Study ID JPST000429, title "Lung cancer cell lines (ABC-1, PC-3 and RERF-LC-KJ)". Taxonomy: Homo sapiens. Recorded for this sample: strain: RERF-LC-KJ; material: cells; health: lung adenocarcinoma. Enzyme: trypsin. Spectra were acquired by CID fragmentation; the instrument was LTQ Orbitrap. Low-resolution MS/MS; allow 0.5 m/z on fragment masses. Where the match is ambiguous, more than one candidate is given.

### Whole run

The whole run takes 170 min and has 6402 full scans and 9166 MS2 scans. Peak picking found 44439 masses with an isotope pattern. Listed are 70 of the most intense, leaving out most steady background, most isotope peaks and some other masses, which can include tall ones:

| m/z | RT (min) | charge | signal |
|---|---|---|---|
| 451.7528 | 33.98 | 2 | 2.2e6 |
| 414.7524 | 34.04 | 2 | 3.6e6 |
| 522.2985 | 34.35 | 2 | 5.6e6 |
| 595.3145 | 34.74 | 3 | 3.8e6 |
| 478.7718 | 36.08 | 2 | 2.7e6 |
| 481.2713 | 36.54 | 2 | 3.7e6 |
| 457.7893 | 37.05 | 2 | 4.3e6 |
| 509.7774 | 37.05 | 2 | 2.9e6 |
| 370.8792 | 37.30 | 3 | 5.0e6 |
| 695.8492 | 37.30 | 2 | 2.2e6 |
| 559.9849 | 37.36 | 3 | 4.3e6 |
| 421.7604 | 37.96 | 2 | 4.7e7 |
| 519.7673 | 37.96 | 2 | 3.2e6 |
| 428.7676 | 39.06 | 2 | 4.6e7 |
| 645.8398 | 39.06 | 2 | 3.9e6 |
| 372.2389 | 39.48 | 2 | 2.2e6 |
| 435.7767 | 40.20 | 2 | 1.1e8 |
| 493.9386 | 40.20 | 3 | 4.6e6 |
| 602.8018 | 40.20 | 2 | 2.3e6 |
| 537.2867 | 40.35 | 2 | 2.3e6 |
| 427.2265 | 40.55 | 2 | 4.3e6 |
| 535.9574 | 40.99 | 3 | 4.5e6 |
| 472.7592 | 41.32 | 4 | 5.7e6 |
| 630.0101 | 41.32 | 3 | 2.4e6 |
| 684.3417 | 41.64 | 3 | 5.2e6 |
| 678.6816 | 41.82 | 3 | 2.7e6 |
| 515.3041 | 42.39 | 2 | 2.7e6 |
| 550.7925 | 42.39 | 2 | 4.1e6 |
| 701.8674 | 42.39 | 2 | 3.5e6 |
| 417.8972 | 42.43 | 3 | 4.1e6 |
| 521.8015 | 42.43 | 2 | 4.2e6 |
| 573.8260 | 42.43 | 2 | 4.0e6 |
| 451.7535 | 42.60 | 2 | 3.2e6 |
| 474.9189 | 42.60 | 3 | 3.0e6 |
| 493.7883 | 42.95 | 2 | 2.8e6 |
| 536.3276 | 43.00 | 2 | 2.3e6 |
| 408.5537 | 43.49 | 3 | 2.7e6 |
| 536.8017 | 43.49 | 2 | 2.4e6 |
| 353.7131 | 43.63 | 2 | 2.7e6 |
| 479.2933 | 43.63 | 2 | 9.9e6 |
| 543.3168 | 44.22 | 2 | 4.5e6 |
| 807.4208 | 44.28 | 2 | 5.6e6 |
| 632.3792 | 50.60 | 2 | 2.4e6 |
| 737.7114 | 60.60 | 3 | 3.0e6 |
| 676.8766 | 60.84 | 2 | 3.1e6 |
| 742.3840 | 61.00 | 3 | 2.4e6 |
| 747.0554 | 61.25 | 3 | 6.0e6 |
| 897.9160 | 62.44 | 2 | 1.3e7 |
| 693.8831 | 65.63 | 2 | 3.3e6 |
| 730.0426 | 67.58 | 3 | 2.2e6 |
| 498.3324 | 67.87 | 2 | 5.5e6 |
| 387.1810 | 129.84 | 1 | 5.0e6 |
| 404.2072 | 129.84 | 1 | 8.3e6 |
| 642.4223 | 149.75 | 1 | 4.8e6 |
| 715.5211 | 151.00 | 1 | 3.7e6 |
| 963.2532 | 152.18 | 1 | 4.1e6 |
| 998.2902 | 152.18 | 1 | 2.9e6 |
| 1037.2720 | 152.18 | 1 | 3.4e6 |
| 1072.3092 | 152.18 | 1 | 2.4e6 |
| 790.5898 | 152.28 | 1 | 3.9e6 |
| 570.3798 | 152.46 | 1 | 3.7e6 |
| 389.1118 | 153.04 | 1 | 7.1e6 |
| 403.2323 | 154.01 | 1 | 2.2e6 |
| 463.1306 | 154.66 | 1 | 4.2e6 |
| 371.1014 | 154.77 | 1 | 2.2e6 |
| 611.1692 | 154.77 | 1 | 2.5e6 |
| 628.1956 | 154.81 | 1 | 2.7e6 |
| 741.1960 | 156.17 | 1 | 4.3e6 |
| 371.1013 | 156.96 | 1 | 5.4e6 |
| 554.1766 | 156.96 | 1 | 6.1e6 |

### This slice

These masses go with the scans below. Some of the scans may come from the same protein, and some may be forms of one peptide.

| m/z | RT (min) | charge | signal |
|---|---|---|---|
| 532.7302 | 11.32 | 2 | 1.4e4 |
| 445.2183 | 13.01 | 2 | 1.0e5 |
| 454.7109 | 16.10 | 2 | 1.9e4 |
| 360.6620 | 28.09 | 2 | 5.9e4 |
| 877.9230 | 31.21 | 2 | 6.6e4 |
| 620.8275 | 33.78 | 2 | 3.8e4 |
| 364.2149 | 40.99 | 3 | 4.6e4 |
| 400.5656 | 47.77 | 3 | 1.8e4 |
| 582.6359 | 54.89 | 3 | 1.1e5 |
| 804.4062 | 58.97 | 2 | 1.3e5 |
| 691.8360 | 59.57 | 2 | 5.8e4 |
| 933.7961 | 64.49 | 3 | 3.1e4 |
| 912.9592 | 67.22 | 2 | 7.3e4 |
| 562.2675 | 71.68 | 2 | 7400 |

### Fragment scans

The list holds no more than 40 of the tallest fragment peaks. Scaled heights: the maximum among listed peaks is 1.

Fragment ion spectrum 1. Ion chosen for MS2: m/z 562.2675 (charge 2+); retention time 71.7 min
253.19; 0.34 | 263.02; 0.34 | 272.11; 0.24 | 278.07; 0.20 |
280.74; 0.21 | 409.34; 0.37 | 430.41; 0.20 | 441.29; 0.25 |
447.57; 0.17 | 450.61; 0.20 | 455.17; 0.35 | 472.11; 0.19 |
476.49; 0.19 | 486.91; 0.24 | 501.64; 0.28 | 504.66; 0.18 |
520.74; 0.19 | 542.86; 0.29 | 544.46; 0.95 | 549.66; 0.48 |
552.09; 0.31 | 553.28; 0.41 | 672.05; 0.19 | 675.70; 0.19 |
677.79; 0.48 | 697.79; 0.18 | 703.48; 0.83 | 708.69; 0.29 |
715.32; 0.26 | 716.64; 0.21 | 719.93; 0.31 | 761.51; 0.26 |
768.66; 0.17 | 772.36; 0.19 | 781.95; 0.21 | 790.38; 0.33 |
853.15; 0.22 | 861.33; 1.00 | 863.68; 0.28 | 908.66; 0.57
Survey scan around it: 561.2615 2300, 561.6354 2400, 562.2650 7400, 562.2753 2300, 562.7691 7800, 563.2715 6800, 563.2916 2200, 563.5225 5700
Fragment annotation: y(2) +HP (253.19), y(4) +GV (409.34), y(6) +FF (703.48), y(7) +S (790.38), y(8) +A (861.33), b(2) +FD (263.02), b(6) (715.32), b(7) +G (772.36), precursor-H2O++ (553.28)
Proposed sequence: FDASFFGVHP
Certainty: near certain

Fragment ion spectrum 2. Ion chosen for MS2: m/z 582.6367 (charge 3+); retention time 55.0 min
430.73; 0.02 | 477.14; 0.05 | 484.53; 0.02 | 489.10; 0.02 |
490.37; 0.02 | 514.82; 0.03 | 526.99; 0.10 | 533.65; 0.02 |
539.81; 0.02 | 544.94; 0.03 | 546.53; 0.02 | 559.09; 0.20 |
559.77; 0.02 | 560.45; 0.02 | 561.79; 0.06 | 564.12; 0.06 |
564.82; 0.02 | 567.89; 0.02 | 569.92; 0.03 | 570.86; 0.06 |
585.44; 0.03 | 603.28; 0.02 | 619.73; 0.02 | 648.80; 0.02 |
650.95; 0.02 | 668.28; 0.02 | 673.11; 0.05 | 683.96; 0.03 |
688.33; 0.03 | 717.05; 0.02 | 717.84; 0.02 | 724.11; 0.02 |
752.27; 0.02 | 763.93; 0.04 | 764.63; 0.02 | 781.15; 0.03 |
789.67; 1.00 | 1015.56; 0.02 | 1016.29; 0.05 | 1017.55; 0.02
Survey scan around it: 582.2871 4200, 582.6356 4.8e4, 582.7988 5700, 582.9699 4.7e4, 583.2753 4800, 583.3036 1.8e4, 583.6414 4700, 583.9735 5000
Fragment annotation: no ion series assigned
Proposed sequence: unknown

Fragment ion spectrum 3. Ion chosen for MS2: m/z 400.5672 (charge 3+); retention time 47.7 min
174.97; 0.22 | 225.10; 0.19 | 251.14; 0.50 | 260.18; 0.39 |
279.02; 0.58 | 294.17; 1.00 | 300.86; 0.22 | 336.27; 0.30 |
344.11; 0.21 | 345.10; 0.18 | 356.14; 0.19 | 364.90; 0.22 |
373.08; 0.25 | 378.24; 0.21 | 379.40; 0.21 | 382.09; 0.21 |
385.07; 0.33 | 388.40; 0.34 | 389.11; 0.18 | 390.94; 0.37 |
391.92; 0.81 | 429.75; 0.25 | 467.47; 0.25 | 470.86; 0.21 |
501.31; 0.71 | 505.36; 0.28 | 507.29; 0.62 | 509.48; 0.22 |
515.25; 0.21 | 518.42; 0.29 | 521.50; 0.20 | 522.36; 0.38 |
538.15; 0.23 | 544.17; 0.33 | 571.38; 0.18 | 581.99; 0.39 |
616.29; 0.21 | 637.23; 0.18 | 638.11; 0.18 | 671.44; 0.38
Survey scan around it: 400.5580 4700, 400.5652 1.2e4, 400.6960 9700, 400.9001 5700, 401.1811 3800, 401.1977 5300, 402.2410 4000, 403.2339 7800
Fragment annotation: y(2) +LK (260.18), y(4) +QL (501.31), y(4)++ (251.14), y(6) +AV (671.44), y(6)++ (336.27), y(8)++ +YV (467.47), b(8)++ (470.86), b(9)-H2O++ (518.42), y(5)++ or b(5)++ (300.86)
Proposed sequence: EHYVAVQLLK
Certainty: likely

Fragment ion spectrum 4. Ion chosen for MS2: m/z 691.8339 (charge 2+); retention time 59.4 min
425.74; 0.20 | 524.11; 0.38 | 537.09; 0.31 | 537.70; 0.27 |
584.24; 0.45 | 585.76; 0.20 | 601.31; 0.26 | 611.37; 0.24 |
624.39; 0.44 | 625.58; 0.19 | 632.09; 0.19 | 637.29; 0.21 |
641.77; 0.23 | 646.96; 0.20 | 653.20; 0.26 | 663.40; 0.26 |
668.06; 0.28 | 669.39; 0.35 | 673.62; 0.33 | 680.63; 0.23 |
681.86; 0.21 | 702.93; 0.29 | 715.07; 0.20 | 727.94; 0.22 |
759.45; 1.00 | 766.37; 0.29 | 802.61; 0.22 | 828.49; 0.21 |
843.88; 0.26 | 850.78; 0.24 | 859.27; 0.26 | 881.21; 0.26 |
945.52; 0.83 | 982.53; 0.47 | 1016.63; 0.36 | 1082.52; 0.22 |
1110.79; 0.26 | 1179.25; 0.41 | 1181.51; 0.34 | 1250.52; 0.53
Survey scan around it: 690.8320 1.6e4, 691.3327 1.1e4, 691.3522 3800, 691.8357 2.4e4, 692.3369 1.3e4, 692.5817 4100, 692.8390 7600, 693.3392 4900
Fragment annotation: y(5) (537.09), y(6) +S (624.39), y(9) +PNF (982.53), b(7) (759.45), b(9) +SV (945.52), b(10) +A (1016.63), b(12) +YA (1250.52), b(8)-H2O (828.49), y(6) iso1 (625.58)
Proposed sequence: AISEPNFSVAYAN
Certainty: near certain

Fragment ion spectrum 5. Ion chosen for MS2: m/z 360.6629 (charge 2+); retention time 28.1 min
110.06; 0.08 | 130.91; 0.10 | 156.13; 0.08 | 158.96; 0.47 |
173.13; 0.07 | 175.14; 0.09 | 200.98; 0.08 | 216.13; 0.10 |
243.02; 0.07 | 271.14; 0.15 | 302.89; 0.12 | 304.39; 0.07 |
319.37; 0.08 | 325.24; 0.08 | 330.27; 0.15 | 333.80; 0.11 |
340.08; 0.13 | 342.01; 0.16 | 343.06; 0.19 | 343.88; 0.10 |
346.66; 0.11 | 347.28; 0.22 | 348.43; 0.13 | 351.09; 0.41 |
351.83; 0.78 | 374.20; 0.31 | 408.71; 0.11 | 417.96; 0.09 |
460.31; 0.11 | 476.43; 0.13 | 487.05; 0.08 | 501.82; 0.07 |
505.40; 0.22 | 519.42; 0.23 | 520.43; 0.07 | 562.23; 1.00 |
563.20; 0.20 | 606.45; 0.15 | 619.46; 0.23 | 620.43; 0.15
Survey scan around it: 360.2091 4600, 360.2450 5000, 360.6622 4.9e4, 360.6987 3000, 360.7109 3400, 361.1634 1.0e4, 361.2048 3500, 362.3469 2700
Fragment annotation: y(1) +H (156.13), y(3) +AF (374.20), y(4) +M (505.40), y(5) +G (562.23), y(6) +G (619.46), b(2) +TG (158.96), b(3) +G (216.13), b(4) +M (347.28), precursor-H2O++ (351.83), imm H (110.06), y(5) iso1 (563.20)
Proposed sequence: TGGMAFH
Certainty: near certain

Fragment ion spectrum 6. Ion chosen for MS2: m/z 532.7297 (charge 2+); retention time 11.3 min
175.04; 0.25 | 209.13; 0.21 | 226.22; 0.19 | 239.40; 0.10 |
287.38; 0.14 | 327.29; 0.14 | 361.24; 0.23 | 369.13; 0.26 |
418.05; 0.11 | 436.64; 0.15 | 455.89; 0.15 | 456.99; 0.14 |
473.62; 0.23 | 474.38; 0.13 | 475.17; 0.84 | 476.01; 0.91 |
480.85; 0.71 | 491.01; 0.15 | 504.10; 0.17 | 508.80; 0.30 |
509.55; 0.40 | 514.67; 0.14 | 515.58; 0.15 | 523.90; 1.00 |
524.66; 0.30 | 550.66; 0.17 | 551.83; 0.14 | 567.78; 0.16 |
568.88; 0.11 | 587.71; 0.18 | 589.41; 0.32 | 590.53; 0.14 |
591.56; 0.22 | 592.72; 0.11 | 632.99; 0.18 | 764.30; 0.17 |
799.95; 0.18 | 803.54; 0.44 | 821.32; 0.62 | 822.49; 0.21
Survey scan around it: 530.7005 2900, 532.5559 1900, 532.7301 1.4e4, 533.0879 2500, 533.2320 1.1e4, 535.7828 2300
Fragment annotation: y(1) +R (175.04), y(3) +AD (361.24), y(4) +D (476.01), y(7) +TED (821.32), y(8)++ +K (475.17), b(5) (589.41), b(2)-H2O (226.22), b(3)-H2O (327.29), precursor-H2O++ (523.90), b(5) iso1 (590.53), y(7) iso1 (822.49)
Proposed sequence: DKTEDDADR
Certainty: near certain

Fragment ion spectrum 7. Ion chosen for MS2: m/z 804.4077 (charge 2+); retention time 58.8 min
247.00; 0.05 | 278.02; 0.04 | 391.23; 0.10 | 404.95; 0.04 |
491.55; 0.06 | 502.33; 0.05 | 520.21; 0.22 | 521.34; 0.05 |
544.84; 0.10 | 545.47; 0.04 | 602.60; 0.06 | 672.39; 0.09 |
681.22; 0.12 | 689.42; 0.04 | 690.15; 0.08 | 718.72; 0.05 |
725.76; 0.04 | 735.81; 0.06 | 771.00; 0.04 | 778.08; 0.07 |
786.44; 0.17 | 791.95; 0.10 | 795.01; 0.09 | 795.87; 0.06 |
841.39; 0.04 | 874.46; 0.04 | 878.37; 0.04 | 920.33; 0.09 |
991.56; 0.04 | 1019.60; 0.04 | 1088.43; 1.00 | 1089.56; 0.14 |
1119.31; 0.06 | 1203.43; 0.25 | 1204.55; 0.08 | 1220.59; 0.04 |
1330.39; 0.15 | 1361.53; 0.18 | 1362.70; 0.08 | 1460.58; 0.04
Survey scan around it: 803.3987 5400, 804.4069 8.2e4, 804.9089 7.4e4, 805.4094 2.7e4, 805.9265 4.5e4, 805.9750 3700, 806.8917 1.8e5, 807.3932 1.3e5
Fragment annotation: y(2) +MK (278.02), y(3) +L (391.23), y(8) (920.33), y(10) +PA (1088.43), y(10)++ (544.84), y(11) +D (1203.43), y(13) +GT (1361.53), y(13)++ (681.22), y(14) +V (1460.58), b(2) +FV (247.00), b(4) +GT (404.95), b(5) +D (520.21), b(13) (1330.39), y(13)-H2O++ (672.39), precursor-H2O++ (795.01), b(5) iso1 (521.34), y(10) iso1 (1089.56), y(11) iso1 (1204.55), y(13) iso1 (1362.70)
Proposed sequence: FVGTDPASDEVVLMK
Certainty: near certain

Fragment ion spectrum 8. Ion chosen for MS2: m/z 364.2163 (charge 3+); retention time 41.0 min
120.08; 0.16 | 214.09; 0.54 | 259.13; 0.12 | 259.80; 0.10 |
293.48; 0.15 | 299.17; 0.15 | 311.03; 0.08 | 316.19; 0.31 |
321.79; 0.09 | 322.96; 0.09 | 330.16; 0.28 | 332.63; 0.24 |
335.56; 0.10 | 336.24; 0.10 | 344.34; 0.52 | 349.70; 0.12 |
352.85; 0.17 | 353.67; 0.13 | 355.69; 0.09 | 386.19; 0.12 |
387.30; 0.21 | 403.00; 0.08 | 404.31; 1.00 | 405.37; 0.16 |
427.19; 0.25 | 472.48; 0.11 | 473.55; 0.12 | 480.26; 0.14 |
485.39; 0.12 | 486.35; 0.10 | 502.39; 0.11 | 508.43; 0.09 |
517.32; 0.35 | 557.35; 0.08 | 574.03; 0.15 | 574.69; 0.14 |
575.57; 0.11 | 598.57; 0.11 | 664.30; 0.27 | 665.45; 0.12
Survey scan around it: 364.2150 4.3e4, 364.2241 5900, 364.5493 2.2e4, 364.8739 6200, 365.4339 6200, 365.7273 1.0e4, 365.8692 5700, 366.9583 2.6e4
Fragment annotation: y(3) +QEK (404.31), y(4) +L (517.32), y(5) +F (664.30), y(5)++ (332.63), b(3) +KGI (299.17), b(4) +Q (427.19), b(4)++ (214.09), b(6)++ +FL (344.34), y(3)-H2O (386.19), y(4)++ or y(2)-NH3 (259.13), imm F (120.08), y(3) iso1 (405.37), y(5) iso1 (665.45)
Proposed sequence: KGIQFLQEK
Certainty: near certain

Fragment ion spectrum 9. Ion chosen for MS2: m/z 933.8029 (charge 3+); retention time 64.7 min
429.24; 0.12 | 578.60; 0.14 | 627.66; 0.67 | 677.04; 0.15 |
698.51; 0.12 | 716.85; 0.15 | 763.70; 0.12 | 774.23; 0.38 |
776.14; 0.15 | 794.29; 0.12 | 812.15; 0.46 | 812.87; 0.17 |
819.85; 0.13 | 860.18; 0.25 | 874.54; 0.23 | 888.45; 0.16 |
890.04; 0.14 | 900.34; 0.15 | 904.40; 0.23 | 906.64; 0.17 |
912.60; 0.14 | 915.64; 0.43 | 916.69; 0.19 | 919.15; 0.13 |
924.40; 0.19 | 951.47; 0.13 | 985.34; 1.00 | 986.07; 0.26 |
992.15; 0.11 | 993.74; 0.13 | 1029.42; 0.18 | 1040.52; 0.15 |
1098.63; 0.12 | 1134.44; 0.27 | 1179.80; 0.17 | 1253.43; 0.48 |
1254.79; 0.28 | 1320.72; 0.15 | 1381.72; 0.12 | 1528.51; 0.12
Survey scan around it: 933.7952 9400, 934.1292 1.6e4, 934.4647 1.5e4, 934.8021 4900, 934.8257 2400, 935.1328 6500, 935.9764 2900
Fragment annotation: y(10) (1253.43), y(10)++ (627.66), y(11)++ +V (677.04), y(14)++ +TGQ (819.85), y(17)++ +PAY (985.34), y(18)++ +S (1029.42), y(20)++ +PL (1134.44), b(16)++ (774.23), b(18)++ +PY (904.40)
Proposed sequence: TSSISGPLSPAYTGQVPYNYNQLEGR
Certainty: very likely

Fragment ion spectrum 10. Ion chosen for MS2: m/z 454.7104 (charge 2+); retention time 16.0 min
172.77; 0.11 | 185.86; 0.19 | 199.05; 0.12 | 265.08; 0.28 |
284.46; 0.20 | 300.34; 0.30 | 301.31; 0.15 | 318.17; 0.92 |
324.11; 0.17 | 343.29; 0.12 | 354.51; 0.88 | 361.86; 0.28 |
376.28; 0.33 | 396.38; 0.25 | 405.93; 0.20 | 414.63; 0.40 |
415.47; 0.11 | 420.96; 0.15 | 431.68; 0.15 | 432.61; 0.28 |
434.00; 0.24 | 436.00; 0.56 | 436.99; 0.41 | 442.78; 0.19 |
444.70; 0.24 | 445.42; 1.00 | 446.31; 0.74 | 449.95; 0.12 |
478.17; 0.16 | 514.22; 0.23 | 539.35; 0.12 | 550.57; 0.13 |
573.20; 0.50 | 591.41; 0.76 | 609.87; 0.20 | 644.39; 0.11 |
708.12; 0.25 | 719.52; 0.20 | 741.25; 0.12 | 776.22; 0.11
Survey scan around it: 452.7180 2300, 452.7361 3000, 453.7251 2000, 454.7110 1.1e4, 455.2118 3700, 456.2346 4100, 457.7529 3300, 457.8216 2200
Fragment annotation: y(3) +QGN (318.17), y(6) +PTQ (644.39), b(2) +YT (265.08), b(5) +PTQ (591.41), b(6) +Q (719.52), b(7) +G (776.22)
Proposed sequence: YTPTQQGN
Certainty: near certain

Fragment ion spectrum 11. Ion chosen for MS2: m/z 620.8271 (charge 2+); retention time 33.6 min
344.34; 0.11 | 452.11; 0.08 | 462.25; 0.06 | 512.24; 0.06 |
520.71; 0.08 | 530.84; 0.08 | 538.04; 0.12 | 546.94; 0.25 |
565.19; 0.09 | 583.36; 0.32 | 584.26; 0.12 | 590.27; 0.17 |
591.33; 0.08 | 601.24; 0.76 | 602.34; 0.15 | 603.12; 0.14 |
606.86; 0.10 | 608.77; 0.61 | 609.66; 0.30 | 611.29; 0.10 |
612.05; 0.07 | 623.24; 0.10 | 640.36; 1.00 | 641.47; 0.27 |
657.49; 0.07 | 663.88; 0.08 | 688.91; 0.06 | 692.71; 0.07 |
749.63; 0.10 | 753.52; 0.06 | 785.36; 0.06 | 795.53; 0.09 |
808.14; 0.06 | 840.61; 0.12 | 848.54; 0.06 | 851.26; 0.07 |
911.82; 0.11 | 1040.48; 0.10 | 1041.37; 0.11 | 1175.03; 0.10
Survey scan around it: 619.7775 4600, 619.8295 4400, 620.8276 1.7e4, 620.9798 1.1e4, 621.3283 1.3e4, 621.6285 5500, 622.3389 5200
Fragment annotation: y(6) (640.36), y(7) +L (753.52), y(8) +S (840.61), y(10) +EA (1040.48), y(10)++ (520.71), b(6) (601.24), b(8) +PP (795.53), b(6)-H2O (583.36), b(6)-H2O iso1 (584.26), b(6) iso1 (602.34), y(6) iso1 (641.47)
Proposed sequence: TVEASLPPDPSK
Certainty: near certain

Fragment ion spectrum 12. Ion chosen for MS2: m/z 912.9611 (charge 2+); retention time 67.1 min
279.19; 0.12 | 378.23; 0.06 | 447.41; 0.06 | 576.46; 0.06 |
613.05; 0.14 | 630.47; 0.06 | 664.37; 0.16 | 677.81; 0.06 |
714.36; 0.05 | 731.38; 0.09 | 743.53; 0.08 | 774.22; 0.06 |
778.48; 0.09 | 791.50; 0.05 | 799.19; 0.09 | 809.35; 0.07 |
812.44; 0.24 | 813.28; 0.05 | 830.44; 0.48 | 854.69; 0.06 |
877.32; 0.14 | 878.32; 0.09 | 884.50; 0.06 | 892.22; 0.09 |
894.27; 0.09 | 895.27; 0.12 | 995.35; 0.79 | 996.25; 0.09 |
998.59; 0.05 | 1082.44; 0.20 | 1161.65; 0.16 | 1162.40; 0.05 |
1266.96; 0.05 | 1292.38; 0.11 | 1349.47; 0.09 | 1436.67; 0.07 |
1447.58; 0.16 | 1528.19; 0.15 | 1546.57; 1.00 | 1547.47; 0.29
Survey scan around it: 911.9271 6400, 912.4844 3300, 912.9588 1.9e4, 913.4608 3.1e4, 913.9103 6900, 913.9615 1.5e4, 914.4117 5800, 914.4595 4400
Fragment annotation: y(2) +PY (279.19), y(3) +V (378.23), y(6) +TGQ (664.37), y(9) +PAY (995.35), y(10) +S (1082.44), y(12) +PL (1292.38), y(13) +G (1349.47), y(14) +S (1436.67), b(7) (630.47), b(8) +L (743.53), b(9) +S (830.44), b(11) +PA (998.59), b(12) +Y (1161.65), b(15) +TGQ (1447.58), b(16) +V (1546.57), y(7)-H2O (809.35), b(9)-H2O (812.44), b(9)-H2O iso1 (813.28), y(9) iso1 (996.25), b(16) iso1 (1547.47)
Proposed sequence: TSSISGPLSPAYTGQVPY
Certainty: near certain

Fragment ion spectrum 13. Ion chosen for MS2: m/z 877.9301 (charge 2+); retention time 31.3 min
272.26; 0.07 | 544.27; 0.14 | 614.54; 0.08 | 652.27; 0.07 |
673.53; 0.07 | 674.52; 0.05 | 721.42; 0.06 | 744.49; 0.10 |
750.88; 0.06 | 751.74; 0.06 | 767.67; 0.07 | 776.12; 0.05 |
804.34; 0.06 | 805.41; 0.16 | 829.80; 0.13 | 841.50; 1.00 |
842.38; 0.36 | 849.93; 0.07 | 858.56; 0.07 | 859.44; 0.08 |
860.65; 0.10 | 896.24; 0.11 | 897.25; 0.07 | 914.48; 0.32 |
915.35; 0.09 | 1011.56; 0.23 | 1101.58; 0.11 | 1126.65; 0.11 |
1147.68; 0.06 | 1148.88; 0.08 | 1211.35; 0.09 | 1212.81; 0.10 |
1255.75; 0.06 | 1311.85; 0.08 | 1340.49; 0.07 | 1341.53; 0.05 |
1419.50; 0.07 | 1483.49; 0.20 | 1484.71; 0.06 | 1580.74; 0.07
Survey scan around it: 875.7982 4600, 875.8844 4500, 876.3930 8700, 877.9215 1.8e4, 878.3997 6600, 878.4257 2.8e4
Fragment annotation: y(2) +PR (272.26), y(5) +QGS (544.27), y(6) +E (673.53), y(8) +PA (841.50), y(11) +N(+0.98)GL (1126.65), b(9) (914.48), b(12) +PAE (1211.35), b(15) +QGS (1483.49), b(16) +P (1580.74), y(15)-H2O++ (776.12), b(9)-H2O (896.24), y(7) or b(7) (744.49), y(10) or b(10) (1011.56), y(8) iso1 (842.38), b(9)-H2O iso1 (897.25), b(9) iso1 (915.35)
Proposed sequence: GEQVSQN(+0.98)GLPAEQGSPR
Certainty: very likely

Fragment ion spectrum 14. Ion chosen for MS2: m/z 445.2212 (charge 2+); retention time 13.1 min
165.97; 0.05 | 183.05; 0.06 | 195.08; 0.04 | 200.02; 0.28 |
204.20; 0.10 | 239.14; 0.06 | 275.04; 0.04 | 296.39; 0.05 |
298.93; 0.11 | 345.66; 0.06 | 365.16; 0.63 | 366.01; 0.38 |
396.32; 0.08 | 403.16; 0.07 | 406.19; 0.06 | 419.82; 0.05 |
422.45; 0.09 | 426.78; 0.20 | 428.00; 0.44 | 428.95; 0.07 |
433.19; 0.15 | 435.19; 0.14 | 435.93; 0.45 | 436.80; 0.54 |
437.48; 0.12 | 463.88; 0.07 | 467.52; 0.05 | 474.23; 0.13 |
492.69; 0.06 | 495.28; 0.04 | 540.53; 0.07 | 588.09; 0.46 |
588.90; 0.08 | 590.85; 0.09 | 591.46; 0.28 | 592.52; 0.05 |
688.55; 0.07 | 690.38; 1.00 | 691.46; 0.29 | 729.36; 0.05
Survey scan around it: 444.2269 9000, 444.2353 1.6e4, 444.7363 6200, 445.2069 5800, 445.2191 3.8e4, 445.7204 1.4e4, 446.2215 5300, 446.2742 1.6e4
Fragment annotation: y(2) +GK (204.20), y(5) +EEE (591.46), y(6) +V (690.38), y(6)++ (345.66), b(2) +AQ (200.02), b(3) +V (298.93), b(4) +E (428.00), b(2)-NH3 (183.05), precursor-H2O++ (435.93), b(4) iso1 (428.95), y(5) iso1 (592.52), y(6) iso1 (691.46)
Proposed sequence: AQVEEEGK
Certainty: very likely

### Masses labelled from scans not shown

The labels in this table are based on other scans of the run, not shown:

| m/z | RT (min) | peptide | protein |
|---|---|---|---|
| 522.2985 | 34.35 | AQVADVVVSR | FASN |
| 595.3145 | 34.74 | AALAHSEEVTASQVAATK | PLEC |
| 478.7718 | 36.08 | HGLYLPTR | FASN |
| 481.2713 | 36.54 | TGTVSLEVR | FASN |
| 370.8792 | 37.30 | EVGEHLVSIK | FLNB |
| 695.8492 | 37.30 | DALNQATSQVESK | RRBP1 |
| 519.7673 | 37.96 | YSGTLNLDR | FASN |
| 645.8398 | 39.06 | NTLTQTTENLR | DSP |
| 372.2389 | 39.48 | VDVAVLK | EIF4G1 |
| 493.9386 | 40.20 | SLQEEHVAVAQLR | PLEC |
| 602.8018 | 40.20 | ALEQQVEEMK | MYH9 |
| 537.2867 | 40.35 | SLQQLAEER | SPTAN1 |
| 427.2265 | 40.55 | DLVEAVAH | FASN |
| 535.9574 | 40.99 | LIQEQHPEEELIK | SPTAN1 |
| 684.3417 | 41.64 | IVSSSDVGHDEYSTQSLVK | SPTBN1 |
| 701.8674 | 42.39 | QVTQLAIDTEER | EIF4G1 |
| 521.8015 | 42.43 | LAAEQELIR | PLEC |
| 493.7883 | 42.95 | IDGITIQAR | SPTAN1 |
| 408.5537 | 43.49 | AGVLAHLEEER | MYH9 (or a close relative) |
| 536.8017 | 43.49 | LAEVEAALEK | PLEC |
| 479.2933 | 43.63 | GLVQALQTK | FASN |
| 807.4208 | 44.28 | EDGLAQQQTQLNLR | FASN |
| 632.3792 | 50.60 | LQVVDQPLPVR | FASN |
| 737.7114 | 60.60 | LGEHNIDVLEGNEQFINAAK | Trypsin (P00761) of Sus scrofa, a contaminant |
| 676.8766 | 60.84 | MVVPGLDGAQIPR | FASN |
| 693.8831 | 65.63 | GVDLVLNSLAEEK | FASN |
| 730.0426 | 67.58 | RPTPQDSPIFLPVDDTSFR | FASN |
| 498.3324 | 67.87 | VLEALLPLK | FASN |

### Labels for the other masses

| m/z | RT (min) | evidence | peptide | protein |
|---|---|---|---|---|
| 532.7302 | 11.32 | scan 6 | DKTEDDADR | KIF13B |
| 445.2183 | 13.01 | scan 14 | AQVEEEGK | EVPL |
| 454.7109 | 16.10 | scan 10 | YTPTQQGN | FLNB |
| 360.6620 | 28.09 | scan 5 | TGGMAFH | FASN |
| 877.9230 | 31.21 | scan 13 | GEQVSQN(+0.98)GLPAEQGSPR | SPTBN1 |
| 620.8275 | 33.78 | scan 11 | TVEASLPPDPSK | FLNB |
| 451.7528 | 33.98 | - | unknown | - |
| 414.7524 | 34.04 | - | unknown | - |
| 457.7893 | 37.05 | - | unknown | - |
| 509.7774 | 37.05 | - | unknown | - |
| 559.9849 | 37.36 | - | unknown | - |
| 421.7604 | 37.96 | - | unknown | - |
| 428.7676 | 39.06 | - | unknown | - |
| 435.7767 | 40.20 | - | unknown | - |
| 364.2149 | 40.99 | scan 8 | KGIQFLQEK | GBF1 |
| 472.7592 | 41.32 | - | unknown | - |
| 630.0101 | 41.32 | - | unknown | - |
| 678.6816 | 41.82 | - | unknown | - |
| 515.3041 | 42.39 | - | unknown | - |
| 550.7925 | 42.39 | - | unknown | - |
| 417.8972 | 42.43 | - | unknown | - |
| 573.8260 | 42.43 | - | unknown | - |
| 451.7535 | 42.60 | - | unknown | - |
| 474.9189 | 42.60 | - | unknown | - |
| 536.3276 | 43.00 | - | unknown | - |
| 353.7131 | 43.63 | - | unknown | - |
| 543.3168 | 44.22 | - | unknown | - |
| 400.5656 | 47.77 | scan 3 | EHYVAVQLLK (uncertain) | AKAP9, if the peptide is right |
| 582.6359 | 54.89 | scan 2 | unknown | - |
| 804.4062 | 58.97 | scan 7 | FVGTDPASDEVVLMK | GBF1 |
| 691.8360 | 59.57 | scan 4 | AISEPNFSVAYAN | EIF4G1 |
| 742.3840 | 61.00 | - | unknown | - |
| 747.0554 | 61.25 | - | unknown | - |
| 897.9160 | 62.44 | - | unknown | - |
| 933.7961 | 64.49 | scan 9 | TSSISGPLSPAYTGQVPYNYNQLEGR | SPTBN1 |
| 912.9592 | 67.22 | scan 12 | TSSISGPLSPAYTGQVPY | SPTBN1 |
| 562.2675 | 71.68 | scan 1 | FDASFFGVHP | FASN |
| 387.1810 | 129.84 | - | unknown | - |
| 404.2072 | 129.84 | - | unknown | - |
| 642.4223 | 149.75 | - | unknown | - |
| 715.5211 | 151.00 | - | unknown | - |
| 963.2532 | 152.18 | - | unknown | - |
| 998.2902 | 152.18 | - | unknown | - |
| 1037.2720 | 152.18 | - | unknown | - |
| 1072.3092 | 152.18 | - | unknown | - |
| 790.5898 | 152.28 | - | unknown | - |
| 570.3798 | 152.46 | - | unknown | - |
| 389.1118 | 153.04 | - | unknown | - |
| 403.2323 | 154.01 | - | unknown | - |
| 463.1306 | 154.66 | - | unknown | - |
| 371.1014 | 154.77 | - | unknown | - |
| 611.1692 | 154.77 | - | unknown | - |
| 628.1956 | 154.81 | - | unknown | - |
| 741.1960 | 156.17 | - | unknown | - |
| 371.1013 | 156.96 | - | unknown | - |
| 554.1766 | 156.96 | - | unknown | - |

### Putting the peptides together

- Scans 1 and 5: 2 peptides of Fatty acid synthase (FASN, P49327). These scans cover residues 60-69 and 677-683 of its 2511 residues.
- Scans 7 and 8: 2 peptides of Golgi-specific brefeldin A-resistance guanine nucleotide exchange factor 1 (GBF1, Q92538). These scans cover residues 121-135 and 717-725 of its 1860 residues.
- Scans 9 and 12: 2 peptides of Isoform 2 of Spectrin beta chain, non-erythrocytic 1 (SPTBN1, Q01082-3). These scans cover residues 6-31 of its 2155 residues.
- Scans 10 and 11: 2 peptides of Filamin-B (FLNB, O75369). These scans cover residues 910-917 and 1031-1042 of its 2602 residues.